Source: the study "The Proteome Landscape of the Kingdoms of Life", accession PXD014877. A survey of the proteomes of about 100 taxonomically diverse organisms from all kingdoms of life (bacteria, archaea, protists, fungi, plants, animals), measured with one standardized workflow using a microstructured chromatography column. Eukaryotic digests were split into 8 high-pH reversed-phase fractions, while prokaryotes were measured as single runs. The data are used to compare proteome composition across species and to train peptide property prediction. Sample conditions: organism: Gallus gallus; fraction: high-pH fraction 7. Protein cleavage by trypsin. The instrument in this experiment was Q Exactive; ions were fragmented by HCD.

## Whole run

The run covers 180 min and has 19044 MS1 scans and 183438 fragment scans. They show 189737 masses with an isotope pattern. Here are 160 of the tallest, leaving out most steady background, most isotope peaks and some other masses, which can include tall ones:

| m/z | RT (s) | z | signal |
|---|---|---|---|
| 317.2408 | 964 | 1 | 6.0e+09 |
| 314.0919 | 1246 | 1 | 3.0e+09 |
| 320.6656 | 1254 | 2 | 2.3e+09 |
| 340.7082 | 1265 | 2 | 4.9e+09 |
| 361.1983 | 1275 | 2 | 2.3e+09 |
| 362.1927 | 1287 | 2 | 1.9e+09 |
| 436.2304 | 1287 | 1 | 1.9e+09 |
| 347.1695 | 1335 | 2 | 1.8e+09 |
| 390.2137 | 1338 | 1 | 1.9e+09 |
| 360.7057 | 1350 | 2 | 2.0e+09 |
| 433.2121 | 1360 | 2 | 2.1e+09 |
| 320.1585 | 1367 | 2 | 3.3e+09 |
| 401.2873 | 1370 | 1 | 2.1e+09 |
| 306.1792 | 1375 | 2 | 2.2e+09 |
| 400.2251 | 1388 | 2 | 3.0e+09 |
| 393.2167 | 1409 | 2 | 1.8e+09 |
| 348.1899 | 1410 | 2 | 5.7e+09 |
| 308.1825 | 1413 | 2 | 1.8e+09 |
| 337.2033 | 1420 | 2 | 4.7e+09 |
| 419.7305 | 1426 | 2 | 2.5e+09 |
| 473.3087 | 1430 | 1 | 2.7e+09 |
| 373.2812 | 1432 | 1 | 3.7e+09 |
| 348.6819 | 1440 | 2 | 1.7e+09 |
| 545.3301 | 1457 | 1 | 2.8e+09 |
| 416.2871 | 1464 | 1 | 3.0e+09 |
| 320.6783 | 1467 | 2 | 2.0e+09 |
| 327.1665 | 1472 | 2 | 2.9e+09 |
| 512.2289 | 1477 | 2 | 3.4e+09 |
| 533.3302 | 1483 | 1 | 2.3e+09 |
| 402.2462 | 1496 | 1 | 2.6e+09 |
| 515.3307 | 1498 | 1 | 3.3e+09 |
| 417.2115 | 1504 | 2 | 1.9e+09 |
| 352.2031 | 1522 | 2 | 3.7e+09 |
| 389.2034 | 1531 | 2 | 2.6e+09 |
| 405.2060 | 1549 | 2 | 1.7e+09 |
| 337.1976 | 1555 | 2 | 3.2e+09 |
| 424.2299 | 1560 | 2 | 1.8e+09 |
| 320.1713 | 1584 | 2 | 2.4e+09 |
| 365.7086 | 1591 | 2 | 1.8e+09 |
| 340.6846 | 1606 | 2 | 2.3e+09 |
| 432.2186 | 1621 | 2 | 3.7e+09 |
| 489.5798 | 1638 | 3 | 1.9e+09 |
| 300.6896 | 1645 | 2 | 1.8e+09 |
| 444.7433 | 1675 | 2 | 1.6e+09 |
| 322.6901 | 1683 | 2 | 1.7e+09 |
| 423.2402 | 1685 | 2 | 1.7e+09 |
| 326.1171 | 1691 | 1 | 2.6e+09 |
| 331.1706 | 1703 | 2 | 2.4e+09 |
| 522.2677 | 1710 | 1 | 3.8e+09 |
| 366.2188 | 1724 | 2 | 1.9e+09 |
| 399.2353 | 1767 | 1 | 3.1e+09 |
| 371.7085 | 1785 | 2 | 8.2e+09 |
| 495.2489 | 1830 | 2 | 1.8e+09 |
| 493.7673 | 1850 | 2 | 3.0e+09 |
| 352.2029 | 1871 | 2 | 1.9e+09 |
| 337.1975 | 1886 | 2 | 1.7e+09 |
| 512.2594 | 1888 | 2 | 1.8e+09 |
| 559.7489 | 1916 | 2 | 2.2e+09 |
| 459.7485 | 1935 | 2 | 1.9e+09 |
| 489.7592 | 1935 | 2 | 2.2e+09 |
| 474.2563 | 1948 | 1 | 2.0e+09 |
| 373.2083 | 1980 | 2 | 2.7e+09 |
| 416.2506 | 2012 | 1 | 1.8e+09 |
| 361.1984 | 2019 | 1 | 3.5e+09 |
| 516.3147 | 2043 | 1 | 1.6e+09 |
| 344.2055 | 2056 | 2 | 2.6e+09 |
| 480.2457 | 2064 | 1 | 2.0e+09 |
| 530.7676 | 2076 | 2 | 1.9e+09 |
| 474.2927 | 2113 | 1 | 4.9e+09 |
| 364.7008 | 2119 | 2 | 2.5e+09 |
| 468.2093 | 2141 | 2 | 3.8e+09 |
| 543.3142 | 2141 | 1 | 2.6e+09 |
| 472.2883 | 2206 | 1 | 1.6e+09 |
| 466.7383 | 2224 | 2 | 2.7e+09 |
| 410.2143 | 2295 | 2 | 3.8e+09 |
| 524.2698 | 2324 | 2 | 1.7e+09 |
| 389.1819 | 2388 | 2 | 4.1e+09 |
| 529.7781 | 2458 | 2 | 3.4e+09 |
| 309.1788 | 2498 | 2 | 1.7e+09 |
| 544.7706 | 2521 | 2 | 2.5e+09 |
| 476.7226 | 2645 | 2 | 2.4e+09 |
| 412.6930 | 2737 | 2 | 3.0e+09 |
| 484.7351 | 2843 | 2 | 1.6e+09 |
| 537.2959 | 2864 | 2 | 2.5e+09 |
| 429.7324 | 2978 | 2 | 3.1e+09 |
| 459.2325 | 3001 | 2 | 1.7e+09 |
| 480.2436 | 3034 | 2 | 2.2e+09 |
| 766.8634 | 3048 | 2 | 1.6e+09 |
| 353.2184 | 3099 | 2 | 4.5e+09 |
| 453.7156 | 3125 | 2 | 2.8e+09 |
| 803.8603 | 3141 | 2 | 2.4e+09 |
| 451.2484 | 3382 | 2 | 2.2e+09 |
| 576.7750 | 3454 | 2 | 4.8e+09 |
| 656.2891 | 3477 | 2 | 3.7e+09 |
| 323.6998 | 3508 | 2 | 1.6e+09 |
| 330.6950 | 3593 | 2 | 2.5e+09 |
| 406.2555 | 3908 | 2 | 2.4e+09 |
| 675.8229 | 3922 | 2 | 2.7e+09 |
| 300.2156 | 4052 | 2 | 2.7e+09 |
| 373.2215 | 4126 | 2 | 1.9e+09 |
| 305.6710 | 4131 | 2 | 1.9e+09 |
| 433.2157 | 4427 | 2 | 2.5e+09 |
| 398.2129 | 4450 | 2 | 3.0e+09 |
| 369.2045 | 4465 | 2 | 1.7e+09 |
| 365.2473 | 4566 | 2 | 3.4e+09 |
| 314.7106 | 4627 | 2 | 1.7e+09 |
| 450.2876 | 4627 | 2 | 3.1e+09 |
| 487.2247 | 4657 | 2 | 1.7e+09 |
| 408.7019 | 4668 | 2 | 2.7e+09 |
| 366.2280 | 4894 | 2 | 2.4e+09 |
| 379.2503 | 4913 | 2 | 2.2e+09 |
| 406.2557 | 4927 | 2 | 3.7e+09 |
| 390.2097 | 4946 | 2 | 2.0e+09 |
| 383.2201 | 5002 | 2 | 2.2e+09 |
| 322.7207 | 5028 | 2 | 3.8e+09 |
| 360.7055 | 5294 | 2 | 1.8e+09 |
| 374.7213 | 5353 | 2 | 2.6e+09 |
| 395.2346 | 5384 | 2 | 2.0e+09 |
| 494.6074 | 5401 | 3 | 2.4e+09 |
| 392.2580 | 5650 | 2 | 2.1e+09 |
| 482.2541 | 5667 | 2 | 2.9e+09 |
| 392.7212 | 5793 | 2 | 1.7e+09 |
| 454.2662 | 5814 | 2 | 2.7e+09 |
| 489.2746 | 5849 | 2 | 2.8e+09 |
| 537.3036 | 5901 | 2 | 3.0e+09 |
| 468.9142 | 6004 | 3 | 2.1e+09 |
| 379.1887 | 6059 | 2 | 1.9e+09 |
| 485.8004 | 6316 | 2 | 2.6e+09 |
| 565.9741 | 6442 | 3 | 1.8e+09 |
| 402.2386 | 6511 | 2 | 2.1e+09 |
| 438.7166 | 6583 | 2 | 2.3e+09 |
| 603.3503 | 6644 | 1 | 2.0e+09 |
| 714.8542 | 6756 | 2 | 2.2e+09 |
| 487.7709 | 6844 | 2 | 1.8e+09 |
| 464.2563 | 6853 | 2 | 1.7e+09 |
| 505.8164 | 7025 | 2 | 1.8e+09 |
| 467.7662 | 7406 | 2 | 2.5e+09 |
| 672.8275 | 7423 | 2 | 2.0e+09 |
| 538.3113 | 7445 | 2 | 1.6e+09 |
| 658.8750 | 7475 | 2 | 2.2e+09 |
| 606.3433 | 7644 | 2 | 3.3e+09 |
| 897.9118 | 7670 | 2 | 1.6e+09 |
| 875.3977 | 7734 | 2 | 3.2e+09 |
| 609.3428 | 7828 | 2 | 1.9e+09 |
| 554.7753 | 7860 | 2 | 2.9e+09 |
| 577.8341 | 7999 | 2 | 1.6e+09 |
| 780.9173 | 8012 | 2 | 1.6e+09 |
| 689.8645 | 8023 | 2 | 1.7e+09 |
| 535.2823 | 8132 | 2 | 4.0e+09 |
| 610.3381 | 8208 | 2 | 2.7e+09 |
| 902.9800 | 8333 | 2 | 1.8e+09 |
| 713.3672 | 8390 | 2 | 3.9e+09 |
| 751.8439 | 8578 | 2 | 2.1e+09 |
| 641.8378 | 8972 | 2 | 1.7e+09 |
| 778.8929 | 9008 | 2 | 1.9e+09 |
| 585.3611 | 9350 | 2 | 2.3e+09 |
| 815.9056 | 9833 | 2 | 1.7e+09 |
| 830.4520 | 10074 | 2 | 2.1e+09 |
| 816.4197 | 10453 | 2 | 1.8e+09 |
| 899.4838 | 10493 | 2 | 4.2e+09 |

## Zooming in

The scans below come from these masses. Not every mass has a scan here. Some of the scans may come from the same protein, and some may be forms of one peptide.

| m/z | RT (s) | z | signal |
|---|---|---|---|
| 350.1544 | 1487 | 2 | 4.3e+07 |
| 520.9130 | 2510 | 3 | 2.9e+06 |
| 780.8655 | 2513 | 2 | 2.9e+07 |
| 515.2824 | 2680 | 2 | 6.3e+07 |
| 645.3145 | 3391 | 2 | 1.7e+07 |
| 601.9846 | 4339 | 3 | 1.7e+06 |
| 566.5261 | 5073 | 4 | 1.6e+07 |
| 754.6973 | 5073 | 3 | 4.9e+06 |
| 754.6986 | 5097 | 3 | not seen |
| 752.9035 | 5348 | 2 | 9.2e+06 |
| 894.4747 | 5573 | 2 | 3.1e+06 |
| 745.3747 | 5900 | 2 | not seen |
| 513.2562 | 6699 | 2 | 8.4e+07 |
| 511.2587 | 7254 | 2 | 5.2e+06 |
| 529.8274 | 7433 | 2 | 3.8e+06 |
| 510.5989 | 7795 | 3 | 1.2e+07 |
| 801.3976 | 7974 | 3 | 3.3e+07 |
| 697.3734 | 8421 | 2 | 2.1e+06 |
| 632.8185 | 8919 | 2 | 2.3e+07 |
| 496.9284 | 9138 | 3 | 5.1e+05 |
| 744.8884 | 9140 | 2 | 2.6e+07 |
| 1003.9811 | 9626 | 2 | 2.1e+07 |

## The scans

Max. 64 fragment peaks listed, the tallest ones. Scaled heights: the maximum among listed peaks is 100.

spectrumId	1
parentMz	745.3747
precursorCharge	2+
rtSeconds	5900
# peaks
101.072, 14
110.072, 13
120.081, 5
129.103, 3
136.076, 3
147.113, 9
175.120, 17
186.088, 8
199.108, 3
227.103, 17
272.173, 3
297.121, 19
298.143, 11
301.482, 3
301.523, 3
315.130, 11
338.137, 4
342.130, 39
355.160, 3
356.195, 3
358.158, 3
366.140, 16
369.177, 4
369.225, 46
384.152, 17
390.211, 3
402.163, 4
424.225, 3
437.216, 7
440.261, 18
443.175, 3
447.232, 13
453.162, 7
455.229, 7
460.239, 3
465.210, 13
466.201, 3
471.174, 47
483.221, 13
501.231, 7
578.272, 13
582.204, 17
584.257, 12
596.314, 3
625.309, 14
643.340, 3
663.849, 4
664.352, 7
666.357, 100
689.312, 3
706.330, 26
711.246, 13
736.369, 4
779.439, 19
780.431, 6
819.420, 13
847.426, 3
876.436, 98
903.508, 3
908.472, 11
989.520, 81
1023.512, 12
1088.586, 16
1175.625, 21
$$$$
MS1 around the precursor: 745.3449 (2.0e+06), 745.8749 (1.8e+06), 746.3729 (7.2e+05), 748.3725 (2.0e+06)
Ion assignments: y1 (175.12) | y3 (390.21) | y4 (447.23) | y5 (578.27) | y6 (706.33) | y7 (819.42) | y8 (876.44) | y9 (989.52) | y10 (1088.59) | y11 (1175.63) | b3 (315.13) | b4 (402.16) | b5 (501.23) | y6-NH3 (689.31) | y12-H2O 2+ (643.34) | b3-H2O (297.12) | b4-H2O (384.15) | b5-H2O (483.22) | p-H2O 2+ (736.37) | internal GQ (186.09) | Imm-Q (101.07)
Peptide candidates:
#1 EGQSVIGLQMGTNR - 99%

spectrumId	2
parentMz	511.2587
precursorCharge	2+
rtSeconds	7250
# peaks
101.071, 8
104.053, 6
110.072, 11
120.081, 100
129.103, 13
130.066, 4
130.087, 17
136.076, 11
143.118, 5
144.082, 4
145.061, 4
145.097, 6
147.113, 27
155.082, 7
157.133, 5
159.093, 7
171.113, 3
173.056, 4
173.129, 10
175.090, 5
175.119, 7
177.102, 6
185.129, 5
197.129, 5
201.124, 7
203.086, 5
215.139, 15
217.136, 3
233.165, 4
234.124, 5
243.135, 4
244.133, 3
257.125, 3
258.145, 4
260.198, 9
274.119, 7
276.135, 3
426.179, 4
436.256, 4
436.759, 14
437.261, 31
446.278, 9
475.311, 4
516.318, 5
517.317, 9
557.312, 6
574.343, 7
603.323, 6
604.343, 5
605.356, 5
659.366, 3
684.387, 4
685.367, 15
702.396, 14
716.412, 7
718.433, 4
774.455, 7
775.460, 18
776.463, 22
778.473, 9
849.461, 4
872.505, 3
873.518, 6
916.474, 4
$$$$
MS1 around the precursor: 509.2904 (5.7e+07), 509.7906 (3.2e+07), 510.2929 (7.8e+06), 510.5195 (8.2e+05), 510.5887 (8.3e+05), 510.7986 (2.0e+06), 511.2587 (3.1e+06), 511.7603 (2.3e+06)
Ion assignments: y1 (147.11) | y2 (260.20) | y3 (446.28) | y4 (574.34) | y5 (702.40) | y6 (849.46) | b2 (173.06) | y1-H2O (129.10) | y1-NH3 (130.09) | y4-NH3 (557.31) | y5-NH3 (685.37) | a2 (145.06) | Imm-Q (101.07) | Imm-F (120.08) | Imm-W (159.09)
Peptide candidates:
#1 DGFQQWLK - 99%

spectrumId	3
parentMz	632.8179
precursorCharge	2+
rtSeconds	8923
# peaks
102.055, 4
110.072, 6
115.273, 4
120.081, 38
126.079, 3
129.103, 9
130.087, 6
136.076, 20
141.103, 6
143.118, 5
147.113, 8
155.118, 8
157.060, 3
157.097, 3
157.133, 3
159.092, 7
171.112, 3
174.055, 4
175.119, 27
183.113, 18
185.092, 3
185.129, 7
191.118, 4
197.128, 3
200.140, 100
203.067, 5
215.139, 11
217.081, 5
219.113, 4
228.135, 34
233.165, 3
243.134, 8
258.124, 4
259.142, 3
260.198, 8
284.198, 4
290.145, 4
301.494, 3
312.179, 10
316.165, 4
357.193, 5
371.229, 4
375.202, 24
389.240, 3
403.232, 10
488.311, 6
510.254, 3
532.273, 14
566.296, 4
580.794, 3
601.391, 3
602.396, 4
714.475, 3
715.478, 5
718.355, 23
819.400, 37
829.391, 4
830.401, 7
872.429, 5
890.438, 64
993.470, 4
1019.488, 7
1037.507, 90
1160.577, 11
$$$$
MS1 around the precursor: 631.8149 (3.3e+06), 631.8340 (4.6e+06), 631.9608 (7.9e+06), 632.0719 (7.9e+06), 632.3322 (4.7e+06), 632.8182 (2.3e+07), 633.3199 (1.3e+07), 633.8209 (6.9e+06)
Ion assignments: y1 (175.12) | y2 (290.15) | y3 (403.23) | y4 (532.27) | y5 (718.36) | y6 (819.40) | y7 (890.44) | y8 (1037.51) | b2 (228.14) | b3 (375.20) | y7-H2O (872.43) | y8-H2O (1019.49) | y8-H2O 2+ (510.25) | b3-H2O (357.19) | a2 (200.14) | internal FA-CO (191.12) | internal EI-CO (215.14) | internal FA (219.11) | internal EI (243.13) | Imm-E (102.06) | Imm-F (120.08) | Imm-W (159.09)
Peptide candidates:
#1 NLFATWEIDR - 99%

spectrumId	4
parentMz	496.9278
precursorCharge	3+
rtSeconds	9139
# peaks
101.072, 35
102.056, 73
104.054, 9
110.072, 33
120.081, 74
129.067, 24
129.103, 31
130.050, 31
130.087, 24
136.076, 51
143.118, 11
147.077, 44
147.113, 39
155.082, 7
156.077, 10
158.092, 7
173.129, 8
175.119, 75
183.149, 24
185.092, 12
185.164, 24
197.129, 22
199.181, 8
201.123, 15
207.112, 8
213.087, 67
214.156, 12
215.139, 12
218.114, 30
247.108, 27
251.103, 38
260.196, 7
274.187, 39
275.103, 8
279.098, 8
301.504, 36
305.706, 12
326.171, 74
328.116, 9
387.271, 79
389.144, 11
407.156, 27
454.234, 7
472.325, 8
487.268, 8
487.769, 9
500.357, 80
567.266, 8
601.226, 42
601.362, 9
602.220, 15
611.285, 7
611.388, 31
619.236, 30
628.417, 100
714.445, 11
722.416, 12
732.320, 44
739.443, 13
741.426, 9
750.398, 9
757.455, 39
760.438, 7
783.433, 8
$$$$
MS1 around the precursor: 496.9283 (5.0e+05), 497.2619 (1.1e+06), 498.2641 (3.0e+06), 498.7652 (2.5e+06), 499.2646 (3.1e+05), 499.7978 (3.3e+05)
Ion assignments: y1 (175.12) | y2 (274.19) | y3 (387.27) | y4 (500.36) | y5 (628.42) | y6 (757.46) | b3 (407.16) | b5 (619.24) | b6 (732.32) | y1-NH3 (158.09) | y5-NH3 (611.39) | y6-H2O (739.44) | b2-NH3 (275.10) | b3-H2O (389.14) | b5-H2O (601.23) | a1 (101.07) | internal DP-CO (185.09) | internal DP (213.09) | internal YD-CO (251.10) | internal YD (279.10) | internal PDL (326.17) | internal DPD (328.12) | Imm-E (102.06) | Imm-Y (136.08)
Peptide candidates:
#1 QYDPDLEQLLVR - 99%

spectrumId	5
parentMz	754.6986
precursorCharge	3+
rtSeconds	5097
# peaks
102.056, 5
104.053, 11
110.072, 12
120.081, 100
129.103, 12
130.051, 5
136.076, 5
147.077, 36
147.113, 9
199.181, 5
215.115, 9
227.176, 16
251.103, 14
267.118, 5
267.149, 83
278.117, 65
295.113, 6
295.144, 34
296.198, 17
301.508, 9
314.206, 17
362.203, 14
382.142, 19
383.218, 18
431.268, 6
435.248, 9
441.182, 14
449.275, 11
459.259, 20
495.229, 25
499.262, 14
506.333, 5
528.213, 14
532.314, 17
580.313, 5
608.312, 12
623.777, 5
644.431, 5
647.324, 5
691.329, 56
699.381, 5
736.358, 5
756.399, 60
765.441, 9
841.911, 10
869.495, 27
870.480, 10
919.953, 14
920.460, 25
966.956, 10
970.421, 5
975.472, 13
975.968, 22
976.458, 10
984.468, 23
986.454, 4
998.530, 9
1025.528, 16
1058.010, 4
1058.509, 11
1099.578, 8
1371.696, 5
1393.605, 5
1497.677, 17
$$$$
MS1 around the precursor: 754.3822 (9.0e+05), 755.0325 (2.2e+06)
Ion assignments: y1 (147.11) | y3 (362.20) | y4 (499.26) | y6 (699.38) | y7 (756.40) | y8 (869.50) | y8 2+ (435.25) | y9 (998.53) | y10 (1099.58) | y13 (1371.70) | y16 2+ (841.91) | y18 2+ (919.95) | y19 2+ (984.47) | y20 2+ (1058.01) | b2 (295.14) | b13 (1393.61) | y1-H2O (129.10) | y19-H2O 2+ (975.47) | y19-NH3 2+ (975.97) | b12-H2O 2+ (623.78) | a2 (267.15) | Imm-E (102.06) | Imm-H (110.07) | Imm-F (120.08) | y18 2+ 13C (920.46) | y20 2+ 13C (1058.51)
Peptide candidates:
#1 FFEGVSHSGSQTEIGSLHSQK - 99%

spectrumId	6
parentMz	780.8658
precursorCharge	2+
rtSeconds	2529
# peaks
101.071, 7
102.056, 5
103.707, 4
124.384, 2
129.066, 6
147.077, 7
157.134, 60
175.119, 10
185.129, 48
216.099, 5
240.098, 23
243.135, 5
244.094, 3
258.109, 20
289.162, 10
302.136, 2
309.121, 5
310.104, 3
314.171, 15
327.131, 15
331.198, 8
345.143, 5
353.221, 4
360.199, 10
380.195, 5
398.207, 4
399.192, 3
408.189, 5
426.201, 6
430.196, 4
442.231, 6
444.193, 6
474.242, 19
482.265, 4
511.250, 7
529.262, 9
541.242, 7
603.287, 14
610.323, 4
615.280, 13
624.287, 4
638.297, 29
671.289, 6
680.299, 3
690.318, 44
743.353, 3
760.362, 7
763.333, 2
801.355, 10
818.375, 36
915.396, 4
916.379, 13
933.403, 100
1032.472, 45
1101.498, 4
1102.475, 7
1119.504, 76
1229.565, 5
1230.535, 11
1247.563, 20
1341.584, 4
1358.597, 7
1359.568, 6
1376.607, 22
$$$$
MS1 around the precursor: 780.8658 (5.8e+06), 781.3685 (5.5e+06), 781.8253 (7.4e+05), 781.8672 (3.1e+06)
Ion assignments: y1 (175.12) | y2 (289.16) | y3 (360.20) | y4 (474.24) | y5 (603.29) | y6 (690.32) | y7 (818.38) | y8 (933.40) | y9 (1032.47) | y10 (1119.50) | y11 (1247.56) | y11 2+ (624.29) | y12 (1376.61) | b2 (185.13) | b3 (314.17) | b4 (442.23) | b5 (529.26) | b7 (743.35) | y7-NH3 (801.36) | y8-H2O (915.40) | y8-NH3 (916.38) | y10-H2O (1101.50) | y10-NH3 (1102.48) | y11-NH3 (1230.54) | y11-H2O 2+ (615.28) | y12-H2O (1358.60) | y12-NH3 (1359.57) | y12-NH3 2+ (680.30) | b5-H2O (511.25) | b6-H2O (610.32) | a2 (157.13) | internal QS (216.10) | internal EQ-H2O (240.10) | internal IE (243.14) | internal DQ (244.09) | internal EQ (258.11) | internal SVD (302.14) | internal EQS-H2O (327.13) | internal EQS (345.14) | internal QSVD (430.20) | Imm-Q (101.07) | Imm-E (102.06)
Peptide candidates:
#1 AIEQSVDQSENANR - 99%

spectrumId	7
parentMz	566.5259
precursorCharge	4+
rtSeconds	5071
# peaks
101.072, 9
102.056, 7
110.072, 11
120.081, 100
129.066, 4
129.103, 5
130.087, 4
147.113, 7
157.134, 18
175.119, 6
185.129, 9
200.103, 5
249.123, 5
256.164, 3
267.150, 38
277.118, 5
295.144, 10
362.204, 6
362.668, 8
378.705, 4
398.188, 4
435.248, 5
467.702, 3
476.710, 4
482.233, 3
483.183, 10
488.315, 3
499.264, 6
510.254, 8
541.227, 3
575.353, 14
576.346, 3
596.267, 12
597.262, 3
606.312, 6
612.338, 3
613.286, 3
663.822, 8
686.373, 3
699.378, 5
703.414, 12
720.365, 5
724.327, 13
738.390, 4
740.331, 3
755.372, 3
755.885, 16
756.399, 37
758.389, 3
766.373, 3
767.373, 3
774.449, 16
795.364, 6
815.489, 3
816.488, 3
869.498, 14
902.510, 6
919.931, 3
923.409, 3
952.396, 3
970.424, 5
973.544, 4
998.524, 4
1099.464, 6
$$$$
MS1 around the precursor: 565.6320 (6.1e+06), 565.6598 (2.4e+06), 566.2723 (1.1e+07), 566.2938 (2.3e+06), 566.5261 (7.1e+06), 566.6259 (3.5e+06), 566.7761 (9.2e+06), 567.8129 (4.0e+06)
Ion assignments: y1 (147.11) | y3 (362.20) | y4 (499.26) | y6 (699.38) | y7 (756.40) | y7 2+ (378.71) | y8 (869.50) | y8 2+ (435.25) | y9 (998.52) | b2 (295.14) | y1-H2O (129.10) | y1-NH3 (130.09) | y4-NH3 (482.23) | y7-H2O (738.39) | a2 (267.15) | internal FE-CO (249.12) | internal FE (277.12) | Imm-Q (101.07) | Imm-E (102.06) | Imm-H (110.07) | Imm-F (120.08)
Peptide candidates:
#1 FFEGVSHSGSQTEIGSLHSQK as its M+1 isotope - 90%

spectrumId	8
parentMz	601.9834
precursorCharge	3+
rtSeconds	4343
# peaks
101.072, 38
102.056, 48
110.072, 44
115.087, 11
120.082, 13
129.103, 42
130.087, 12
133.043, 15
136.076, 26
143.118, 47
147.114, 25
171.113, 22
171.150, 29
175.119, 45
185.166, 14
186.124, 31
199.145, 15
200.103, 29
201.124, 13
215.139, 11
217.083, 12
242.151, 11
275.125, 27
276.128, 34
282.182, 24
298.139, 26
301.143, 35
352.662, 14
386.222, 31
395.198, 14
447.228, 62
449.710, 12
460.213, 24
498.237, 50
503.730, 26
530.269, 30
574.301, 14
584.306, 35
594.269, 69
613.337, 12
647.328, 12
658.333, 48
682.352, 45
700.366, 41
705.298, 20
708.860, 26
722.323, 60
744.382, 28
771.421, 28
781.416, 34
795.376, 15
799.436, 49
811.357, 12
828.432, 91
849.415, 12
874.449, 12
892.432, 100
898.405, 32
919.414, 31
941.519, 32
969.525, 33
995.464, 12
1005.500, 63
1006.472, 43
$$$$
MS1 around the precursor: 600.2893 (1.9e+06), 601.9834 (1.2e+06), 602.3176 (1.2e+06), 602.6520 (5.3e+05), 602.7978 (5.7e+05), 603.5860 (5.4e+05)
Ion assignments: y1 (175.12) | y4 (447.23) | y5 (594.27) | y6 (722.32) | y8 (892.43) | y9 (1005.50) | b5 (613.34) | b6 (700.37) | b7 (799.44) | b9 (969.53) | y5-CH4SO (530.27) | y6-CH4SO (658.33) | y6-NH3 (705.30) | y6-H2O 2+ (352.66) | y8-CH4SO (828.43) | y9-CH4SO (941.52) | y14-H2O 2+ (744.38) | b2-NH3 (282.18) | b6-H2O (682.35) | b7-H2O (781.42) | Imm-Q (101.07) | Imm-E (102.06)
Peptide candidates:
#1 LK(+57.02)EGQSVIGLQM(+15.99)GTNR - 55%
#2 (+57.02)-LKEGQSVIGLQM(+15.99)GTNR - 35%

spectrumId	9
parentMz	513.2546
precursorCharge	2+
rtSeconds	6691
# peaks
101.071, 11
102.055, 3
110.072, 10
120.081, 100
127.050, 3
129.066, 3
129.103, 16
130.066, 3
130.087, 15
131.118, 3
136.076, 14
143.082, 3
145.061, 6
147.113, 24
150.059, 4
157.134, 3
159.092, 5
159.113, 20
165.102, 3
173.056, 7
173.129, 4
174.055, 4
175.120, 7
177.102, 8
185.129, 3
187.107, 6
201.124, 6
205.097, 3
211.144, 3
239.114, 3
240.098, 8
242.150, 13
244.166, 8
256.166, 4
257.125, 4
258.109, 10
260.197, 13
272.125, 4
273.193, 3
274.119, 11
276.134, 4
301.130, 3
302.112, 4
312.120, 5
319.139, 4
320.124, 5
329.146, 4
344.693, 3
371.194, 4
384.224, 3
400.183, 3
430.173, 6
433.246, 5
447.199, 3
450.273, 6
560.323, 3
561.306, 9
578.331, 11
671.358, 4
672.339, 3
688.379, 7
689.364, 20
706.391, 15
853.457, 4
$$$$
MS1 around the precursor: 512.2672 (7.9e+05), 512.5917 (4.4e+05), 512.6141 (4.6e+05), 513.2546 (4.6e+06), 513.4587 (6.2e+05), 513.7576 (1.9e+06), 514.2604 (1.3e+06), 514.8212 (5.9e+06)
Compared with scan 2, this peptide measures about 3.99 Da heavier. The peaks in common include scan 2's b2, y1 and y2. Shifted by that mass: scan 2's y3 to 450.27, y4 to 578.33, y5 to 706.39, y6 to 853.46.
Ion assignments: y1 (147.11) | y2 (260.20) | y3 (450.27) | y4 (578.33) | y5 (706.39) | y6 (853.46) | b2 (173.06) | b3 (320.12) | y1-H2O (129.10) | y1-NH3 (130.09) | y3-NH3 (433.25) | y4-H2O (560.32) | y4-NH3 (561.31) | y5-NH3 (689.36) | b3-H2O (302.11) | b4-H2O (430.17) | a2 (145.06) | internal GF-CO (177.10) | internal GF (205.10) | internal QQ (257.13) | internal FQ (276.13) | internal QW(+3.99) (319.14) | internal QQW(+3.99) (447.20) | Imm-Q (101.07) | Imm-F (120.08) | Imm-W (159.09)
Peptide candidates:
#1 DGFQQW(+3.99)LK - 90%

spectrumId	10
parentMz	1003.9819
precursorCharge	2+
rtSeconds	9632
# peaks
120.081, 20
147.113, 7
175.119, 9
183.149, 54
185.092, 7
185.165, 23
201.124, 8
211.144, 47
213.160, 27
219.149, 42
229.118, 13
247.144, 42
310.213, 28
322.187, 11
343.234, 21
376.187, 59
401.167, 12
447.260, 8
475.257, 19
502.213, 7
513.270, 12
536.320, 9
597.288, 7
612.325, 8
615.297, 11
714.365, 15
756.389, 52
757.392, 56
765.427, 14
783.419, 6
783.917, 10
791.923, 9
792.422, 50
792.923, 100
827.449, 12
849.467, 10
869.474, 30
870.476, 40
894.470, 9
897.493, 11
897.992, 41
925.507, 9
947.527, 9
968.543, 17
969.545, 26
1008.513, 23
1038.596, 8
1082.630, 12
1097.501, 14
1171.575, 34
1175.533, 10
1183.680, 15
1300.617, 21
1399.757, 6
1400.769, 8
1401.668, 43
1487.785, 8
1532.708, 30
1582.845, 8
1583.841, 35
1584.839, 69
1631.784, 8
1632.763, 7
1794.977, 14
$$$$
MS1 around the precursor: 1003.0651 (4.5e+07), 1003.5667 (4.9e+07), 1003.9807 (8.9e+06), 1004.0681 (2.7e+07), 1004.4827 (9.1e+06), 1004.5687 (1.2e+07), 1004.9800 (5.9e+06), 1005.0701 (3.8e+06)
Ion assignments: y1 (175.12) | y2 (322.19) | y4 (536.32) | y6 (765.43) | y7 (894.47) | y8 (1008.51) | y9 (1171.58) | y10 (1300.62) | y11 (1401.67) | y12 (1532.71) | y13 (1631.78) | b2 (247.14) | b3 (376.19) | b4 (475.26) | a2 (219.15) | a4 (447.26) | Imm-F (120.08)
Peptide candidates:
#1 FVEVMTEYNETQTLFR - 99%
Probably mixed in: IVPLPSSETLVLPNSDPVK, 2+, precursor 1003.07. Ions: y1 (147.11) | b2 (213.16) | b3 (310.21) | y3 (343.23) | y7 (756.39) | y8 (869.47) | y9 (968.54) | y15 (1582.85)

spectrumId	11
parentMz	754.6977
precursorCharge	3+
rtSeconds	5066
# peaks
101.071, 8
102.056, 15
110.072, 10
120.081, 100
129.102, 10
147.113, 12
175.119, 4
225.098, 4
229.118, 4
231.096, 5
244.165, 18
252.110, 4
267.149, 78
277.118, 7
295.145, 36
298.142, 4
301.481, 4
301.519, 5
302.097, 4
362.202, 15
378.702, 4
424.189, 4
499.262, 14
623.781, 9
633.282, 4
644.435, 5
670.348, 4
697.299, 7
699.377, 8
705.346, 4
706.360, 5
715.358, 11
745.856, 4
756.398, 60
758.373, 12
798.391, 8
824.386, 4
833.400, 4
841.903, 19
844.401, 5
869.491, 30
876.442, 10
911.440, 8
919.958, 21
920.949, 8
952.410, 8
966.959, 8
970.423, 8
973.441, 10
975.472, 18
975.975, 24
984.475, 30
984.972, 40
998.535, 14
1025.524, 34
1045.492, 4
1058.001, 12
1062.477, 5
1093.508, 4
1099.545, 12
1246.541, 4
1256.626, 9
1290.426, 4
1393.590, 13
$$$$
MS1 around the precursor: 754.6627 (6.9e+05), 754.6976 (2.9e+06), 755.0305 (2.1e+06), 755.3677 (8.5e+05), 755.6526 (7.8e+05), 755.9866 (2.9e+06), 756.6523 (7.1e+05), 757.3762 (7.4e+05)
Same precursor as scan 5. The peaks in common include that scan's y6, y7, y8, y9, y16 2+, y18 2+, y19 2+ and y20 2+.
Ion assignments: y1 (147.11) | y3 (362.20) | y4 (499.26) | y6 (699.38) | y7 (756.40) | y7 2+ (378.70) | y8 (869.49) | y9 (998.54) | y15 2+ (798.39) | y16 2+ (841.90) | y18 2+ (919.96) | y19 2+ (984.48) | y20 2+ (1058.00) | b2 (295.15) | b3 (424.19) | b13 (1393.59) | b13 2+ (697.30) | y1-H2O (129.10) | y16-NH3 2+ (833.40) | y18-NH3 2+ (911.44) | y19-H2O 2+ (975.47) | y19-NH3 2+ (975.98) | b12-H2O (1246.54) | b12-H2O 2+ (623.78) | a2 (267.15) | internal SH (225.10) | internal TE (231.10) | internal FE (277.12) | Imm-Q (101.07) | Imm-E (102.06) | Imm-H (110.07) | Imm-F (120.08) | y19 2+ 13C (984.97)
Peptide candidates:
#1 FFEGVSHSGSQTEIGSLHSQK - 99%

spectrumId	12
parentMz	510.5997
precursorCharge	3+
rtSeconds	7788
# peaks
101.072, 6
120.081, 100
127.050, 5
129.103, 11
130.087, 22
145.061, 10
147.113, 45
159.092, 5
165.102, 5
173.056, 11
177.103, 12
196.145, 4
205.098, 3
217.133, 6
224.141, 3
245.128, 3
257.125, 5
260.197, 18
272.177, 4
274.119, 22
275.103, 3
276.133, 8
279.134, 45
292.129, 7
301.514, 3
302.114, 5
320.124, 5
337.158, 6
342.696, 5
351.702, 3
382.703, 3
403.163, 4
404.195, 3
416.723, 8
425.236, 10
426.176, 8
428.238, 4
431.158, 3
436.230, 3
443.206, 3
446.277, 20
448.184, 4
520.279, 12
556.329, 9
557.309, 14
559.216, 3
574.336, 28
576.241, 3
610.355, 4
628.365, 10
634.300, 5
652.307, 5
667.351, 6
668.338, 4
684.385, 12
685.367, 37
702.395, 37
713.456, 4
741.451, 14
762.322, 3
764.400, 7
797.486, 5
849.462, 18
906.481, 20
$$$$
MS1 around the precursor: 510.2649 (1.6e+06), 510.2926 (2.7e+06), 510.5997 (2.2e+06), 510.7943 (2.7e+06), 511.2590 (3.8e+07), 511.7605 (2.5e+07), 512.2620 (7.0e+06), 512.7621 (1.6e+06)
Relative to scan 2, this peptide measures about 508.27 Da heavier. Recurring here: that scan's y1, y2, y3, y4, y5 and y6.
Ion assignments: y1 (147.11) | y2 (260.20) | y3 (446.28) | y4 (574.34) | y5 (702.40) | y5 2+ (351.70) | y6 (849.46) | y6 2+ (425.24) | y7 (906.48) | y1-H2O (129.10) | y1-NH3 (130.09) | y4-H2O (556.33) | y4-NH3 (557.31) | y5-NH3 (685.37) | y6-NH3 2+ (416.72) | internal DG-CO (145.06) | internal DG (173.06) | internal GF-CO (177.10) | internal GF (205.10) | internal QQ (257.13) | internal FQ (276.13) | internal DGF (320.12) | internal FQQ (404.20) | internal QQW (443.21) | internal DGFQ (448.18) | Imm-Q (101.07) | Imm-F (120.08) | Imm-W (159.09)
Peptide candidates:
#1 PTPGRDGFQQWLK - 98%

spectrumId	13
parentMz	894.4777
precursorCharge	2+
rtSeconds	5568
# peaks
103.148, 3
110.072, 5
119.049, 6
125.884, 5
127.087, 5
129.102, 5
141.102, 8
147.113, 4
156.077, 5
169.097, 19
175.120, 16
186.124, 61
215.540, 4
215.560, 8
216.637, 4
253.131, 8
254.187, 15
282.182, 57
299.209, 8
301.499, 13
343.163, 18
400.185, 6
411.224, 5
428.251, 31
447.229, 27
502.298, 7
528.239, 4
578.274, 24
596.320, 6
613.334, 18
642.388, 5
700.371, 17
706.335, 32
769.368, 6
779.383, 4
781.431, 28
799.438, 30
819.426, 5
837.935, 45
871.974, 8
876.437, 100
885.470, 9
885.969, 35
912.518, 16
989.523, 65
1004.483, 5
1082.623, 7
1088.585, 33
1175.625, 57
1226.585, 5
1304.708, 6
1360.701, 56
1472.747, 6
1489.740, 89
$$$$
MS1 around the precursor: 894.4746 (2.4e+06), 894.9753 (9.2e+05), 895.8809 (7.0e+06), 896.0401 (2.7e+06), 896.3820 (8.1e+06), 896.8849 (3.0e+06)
Relative to scan 1, the neutral mass is about 298.21 Da heavier. The peaks in common include scan 1's y4, y5, y6, y7, y8, y9, y10 and y11. Shifted by that mass: that scan's b3 to 613.33 (b5 here), b4 to 700.37 (b6 here), b5 to 799.44 (b7 here).
Ion assignments: y1 (175.12) | y4 (447.23) | y5 (578.27) | y6 (706.34) | y7 (819.43) | y8 (876.44) | y9 (989.52) | y10 (1088.59) | y11 (1175.63) | y13 (1360.70) | y14 (1489.74) | y15 2+ (837.94) | b2 (299.21) | b3 (428.25) | b5 (613.33) | b6 (700.37) | b7 (799.44) | b8 (912.52) | b10 (1082.62) | b2-NH3 (282.18) | b3-NH3 (411.22) | b7-H2O (781.43) | p-H2O 2+ (885.47) | p-NH3 2+ (885.97)
Peptide candidates:
#1 LK(+57.02)EGQSVIGLQMGTNR - 75%

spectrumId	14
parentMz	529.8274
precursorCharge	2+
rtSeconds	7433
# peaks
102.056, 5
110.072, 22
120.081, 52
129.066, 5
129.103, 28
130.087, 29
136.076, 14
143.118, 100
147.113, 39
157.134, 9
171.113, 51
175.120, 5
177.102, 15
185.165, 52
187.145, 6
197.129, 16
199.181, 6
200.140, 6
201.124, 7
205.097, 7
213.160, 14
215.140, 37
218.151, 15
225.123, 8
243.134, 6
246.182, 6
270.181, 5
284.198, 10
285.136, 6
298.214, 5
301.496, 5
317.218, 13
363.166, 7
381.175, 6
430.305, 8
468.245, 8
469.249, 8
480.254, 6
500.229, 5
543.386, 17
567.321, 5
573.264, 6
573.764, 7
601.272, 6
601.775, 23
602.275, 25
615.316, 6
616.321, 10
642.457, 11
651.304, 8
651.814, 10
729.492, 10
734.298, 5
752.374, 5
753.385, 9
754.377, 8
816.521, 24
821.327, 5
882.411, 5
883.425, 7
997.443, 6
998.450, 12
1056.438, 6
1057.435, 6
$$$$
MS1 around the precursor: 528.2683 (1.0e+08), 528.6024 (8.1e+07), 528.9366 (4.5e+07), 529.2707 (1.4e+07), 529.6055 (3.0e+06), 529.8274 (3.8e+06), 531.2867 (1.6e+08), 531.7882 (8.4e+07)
Ion assignments: y1 (147.11) | y2 (246.18) | y3 (317.22) | y4 (430.31) | y5 (543.39) | y6 (642.46) | y7 (729.49) | y8 (816.52) | b2 (243.13) | y1-H2O (129.10) | y1-NH3 (130.09) | b2-H2O (225.12) | a1 (102.06) | a2 (215.14) | internal LIA (298.21)
Peptide candidates:
#1 ELSSVLIAVK - 99%
Probably mixed in: AVLVGFDEHFSYAK, 3+, precursor 528.27. Ions: b2 (171.11) | y2 (218.15) | b3 (284.20) | y4 (468.25) | y5 (615.32) | y6 (752.37)

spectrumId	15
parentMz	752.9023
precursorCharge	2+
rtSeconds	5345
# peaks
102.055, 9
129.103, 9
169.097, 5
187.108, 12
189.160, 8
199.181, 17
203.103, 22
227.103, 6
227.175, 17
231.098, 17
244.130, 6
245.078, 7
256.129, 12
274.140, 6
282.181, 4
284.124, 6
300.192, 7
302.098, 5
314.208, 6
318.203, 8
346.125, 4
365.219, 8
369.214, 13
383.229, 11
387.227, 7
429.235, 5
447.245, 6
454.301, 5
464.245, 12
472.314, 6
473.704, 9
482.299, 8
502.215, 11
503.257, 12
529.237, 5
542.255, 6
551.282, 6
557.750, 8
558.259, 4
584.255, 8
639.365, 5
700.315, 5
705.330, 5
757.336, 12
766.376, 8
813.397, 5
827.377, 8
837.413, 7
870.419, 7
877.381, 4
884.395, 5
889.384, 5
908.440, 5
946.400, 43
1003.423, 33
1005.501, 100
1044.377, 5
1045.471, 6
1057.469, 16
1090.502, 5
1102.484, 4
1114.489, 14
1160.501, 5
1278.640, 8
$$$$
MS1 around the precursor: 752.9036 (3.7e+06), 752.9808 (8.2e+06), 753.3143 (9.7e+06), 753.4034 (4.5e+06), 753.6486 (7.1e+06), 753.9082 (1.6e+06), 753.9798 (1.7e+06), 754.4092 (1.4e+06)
Ion assignments: y4 (464.25) | y5 (551.28) | y8 (766.38) | y9 (837.41) | y10 (908.44) | y11 (1005.50) | y11 2+ (503.26) | y14 (1278.64) | b2 (227.18) | b3 (314.21) | y1-H2O (129.10) | y2-NH3 (187.11) | b4-H2O (383.23) | b5-H2O (482.30) | a2 (199.18) | internal ASP (256.13) | internal SSV (274.14) | internal LSSV (387.23)
Peptide candidates:
#1 LLSSVPAAGSASPYGK - 99%

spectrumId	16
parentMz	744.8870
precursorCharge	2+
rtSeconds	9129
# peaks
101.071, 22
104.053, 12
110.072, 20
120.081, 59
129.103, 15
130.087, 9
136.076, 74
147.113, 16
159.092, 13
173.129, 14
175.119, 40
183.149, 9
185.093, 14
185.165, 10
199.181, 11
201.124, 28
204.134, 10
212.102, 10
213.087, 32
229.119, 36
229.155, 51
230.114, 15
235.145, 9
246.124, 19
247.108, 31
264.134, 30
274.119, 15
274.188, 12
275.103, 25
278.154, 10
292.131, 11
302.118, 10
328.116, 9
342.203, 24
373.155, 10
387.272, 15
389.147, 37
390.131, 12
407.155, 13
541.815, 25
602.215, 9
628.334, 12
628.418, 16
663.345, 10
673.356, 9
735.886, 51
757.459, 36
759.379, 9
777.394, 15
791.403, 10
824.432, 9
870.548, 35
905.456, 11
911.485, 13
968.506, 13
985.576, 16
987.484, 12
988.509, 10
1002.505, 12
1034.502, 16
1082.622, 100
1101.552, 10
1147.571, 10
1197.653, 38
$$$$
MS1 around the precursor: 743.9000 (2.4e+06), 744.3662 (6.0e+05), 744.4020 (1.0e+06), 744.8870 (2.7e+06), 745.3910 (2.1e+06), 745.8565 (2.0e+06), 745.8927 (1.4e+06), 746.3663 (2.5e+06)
The same neutral mass as scan 4, at another charge and at about the same time. Shared peaks include scan 4's b3, y1, y2, y3, y5 and y6.
Ion assignments: y1 (175.12) | y2 (274.19) | y3 (387.27) | y5 (628.42) | y6 (757.46) | y7 (870.55) | y8 (985.58) | y9 (1082.62) | y9 2+ (541.82) | y10 (1197.65) | b2 (292.13) | b3 (407.16) | b2-H2O (274.12) | b2-NH3 (275.10) | b3-H2O (389.15) | b3-NH3 (390.13) | b5-NH3 (602.22) | a1 (101.07) | a2 (264.13) | p-H2O 2+ (735.89) | internal DP-CO (185.09) | internal DL-CO (201.12) | internal DP (213.09) | internal DL (229.12) | internal DPD (328.12) | Imm-Y (136.08)
Peptide candidates:
#1 QYDPDLEQLLVR - 99%

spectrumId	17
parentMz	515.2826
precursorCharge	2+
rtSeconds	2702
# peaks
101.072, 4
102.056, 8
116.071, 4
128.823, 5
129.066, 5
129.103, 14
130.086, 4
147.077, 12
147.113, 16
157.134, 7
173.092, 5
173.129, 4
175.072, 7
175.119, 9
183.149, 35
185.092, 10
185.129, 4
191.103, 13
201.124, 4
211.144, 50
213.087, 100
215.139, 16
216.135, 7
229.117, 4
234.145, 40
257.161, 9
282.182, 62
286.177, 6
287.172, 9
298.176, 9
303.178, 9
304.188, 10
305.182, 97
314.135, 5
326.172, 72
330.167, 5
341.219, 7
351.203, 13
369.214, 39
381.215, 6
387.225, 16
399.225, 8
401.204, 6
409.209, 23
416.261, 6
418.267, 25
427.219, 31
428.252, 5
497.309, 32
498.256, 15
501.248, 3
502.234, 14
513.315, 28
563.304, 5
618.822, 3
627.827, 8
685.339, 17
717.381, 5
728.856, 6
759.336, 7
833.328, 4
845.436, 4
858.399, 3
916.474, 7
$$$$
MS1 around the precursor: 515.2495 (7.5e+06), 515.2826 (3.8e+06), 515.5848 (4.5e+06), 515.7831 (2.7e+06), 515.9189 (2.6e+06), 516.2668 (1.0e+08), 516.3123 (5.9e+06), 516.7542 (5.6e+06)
Ion assignments: y1 (147.11) | y6 (717.38) | y7 (845.44) | y8 (916.47) | b2 (185.13) | y1-H2O (129.10) | y1-NH3 (130.09) | a2 (157.13) | Imm-Q (101.07) | Imm-E (102.06)
Peptide candidates:
#1 IAQNVEEVK - 80%
#2 SEIANPLASK - 5%

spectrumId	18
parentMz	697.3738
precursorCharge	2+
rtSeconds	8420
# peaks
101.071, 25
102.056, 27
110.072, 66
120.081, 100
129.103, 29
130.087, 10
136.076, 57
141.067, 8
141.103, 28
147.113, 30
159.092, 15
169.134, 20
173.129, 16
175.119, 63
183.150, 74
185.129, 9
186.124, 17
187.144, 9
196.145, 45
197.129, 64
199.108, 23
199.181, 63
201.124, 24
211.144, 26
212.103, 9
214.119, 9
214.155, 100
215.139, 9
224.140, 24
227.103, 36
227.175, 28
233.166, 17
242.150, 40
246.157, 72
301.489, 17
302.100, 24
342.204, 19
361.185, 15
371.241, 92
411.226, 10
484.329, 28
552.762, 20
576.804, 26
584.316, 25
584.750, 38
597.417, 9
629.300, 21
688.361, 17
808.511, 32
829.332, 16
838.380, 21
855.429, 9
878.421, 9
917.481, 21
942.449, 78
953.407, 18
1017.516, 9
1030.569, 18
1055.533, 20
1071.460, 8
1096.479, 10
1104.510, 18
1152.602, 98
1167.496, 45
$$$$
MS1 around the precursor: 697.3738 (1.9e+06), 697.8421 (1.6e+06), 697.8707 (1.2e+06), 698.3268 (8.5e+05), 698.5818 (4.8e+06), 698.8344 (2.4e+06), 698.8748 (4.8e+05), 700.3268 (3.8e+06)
Ion assignments: y1 (147.11) | y3 (411.23) | y7 (855.43) | y8 (942.45) | y9 (1055.53) | y10 (1152.60) | y10 2+ (576.80) | b2 (242.15) | y1-H2O (129.10) | y1-NH3 (130.09) | b2-H2O (224.14) | a1 (101.07) | a2 (214.16) | p-H2O 2+ (688.36) | internal PISEAM (629.30) | Imm-E (102.06) | Imm-Y (136.08)
Peptide candidates:
#1 QLPISEAMLTYK - 99%

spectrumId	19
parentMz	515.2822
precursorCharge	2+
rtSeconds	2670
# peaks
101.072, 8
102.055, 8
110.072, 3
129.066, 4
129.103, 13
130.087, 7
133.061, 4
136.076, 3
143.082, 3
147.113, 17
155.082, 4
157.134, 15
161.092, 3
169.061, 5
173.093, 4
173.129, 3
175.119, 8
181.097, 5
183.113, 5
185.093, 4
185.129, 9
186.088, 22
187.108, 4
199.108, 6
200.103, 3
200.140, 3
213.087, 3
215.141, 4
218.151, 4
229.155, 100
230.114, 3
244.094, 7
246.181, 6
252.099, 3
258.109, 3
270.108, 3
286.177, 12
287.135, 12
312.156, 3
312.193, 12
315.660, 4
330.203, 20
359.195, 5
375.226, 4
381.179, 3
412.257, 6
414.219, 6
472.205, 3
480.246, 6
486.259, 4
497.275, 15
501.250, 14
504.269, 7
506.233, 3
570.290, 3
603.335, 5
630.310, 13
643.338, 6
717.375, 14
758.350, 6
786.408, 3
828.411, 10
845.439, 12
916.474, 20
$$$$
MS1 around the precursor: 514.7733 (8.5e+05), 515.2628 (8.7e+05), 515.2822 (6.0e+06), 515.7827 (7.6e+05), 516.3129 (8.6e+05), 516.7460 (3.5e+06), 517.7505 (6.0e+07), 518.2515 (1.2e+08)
Ion assignments: y1 (147.11) | y2 (246.18) | y3 (375.23) | y4 (504.27) | y5 (603.34) | y6 (717.38) | y6 2+ (359.20) | y7 (845.44) | y8 (916.47) | b2 (185.13) | y1-H2O (129.10) | y1-NH3 (130.09) | y2-NH3 (229.16) | y4-H2O (486.26) | y7-NH3 (828.41) | y7-H2O 2+ (414.22) | a2 (157.13) | internal AQ (200.10) | internal NVEE (472.21) | Imm-Q (101.07) | Imm-E (102.06)
Peptide candidates:
#1 IAQNVEEVK - 99%

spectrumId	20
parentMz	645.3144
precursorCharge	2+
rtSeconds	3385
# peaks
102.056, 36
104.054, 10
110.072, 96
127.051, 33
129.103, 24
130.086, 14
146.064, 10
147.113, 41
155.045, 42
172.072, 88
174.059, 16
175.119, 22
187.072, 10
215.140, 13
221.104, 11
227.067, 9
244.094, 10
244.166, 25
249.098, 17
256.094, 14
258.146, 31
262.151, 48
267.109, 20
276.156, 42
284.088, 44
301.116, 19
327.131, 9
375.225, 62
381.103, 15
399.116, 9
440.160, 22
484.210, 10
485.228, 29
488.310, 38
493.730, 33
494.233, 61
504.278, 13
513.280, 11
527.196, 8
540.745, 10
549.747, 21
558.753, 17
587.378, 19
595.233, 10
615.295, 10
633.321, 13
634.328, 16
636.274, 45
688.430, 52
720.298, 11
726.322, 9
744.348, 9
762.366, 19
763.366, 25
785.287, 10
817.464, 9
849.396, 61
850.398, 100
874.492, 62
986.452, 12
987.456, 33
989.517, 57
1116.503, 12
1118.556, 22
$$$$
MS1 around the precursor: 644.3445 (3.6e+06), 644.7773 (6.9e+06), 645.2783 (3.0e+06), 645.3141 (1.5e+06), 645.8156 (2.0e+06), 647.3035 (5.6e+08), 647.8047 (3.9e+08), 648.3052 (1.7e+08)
Ion assignments: y1 (147.11) | y2 (276.16) | y3 (375.23) | y4 (488.31) | y5 (587.38) | y6 (688.43) | y7 (817.46) | y8 (874.49) | y9 (989.52) | y10 (1118.56) | b2 (172.07) | b3 (301.12) | y1-H2O (129.10) | y1-NH3 (130.09) | y2-H2O (258.15) | b2-NH3 (155.05) | b3-NH3 (284.09) | b4-NH3 (399.12) | Imm-E (102.06)
Peptide candidates:
#1 GNEDGETVIVEK - 99%

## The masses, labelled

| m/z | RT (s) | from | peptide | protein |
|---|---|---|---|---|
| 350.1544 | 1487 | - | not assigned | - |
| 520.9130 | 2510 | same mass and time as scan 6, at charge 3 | AIEQSVDQSENANR | STX2 |
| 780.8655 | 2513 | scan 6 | AIEQSVDQSENANR | STX2 |
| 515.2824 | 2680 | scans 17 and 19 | IAQNVEEVK | STX2 |
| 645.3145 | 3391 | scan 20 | GNEDGETVIVEK | STX2 |
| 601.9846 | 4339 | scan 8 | LK(+57.02)EGQSVIGLQM(+15.99)GTNR (site uncertain) | TAGLN2 |
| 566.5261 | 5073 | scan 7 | FFEGVSHSGSQTEIGSLHSQK as its M+1 isotope | PACS3 |
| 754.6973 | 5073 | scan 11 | FFEGVSHSGSQTEIGSLHSQK | PACS3 |
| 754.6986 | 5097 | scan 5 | FFEGVSHSGSQTEIGSLHSQK | PACS3 |
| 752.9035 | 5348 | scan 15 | LLSSVPAAGSASPYGK | PACS3 |
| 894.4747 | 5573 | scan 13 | LK(+57.02)EGQSVIGLQMGTNR (uncertain) | TAGLN2, if the peptide is right |
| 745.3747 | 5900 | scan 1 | EGQSVIGLQMGTNR | TAGLN2 |
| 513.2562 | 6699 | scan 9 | DGFQQW(+3.99)LK | TAGLN2 |
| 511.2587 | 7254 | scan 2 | DGFQQWLK | TAGLN2 |
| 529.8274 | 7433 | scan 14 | ELSSVLIAVK | PACS3 |
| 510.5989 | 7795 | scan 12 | PTPGRDGFQQWLK | TAGLN2 |
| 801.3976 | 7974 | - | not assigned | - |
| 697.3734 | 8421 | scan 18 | QLPISEAMLTYK | PACS3 |
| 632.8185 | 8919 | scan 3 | NLFATWEIDR | PACS3 |
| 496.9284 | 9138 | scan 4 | QYDPDLEQLLVR | TAGLN2 |
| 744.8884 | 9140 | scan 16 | QYDPDLEQLLVR | TAGLN2 |
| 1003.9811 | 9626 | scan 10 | FVEVMTEYNETQTLFR | STX2 |

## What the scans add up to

- Scans 1, 2, 4, 8, 9, 12 and 16: 5 peptides of Transgelin (TAGLN2, A0A8V1ALH2). These scans cover residues 115-126, 139-151 and 261-276 of its 293 residues. Scan 13 may belong here too.
- Scans 3, 5, 7, 11, 14, 15 and 18: 5 peptides of Phosphofurin acidic cluster sorting protein 1 (PACS3, A0A8V0Z6X8). These scans cover residues 14-23, 49-58, 317-337, 638-649 and 704-719 of its 889 residues.
- Scans 6, 10, 19 and 20: 4 peptides of Syntaxin-2 (STX2, A0A8V0ZR60). These scans cover residues 13-24, 45-53, 93-106 and 125-140 of its 307 residues. Scan 17 may belong here too.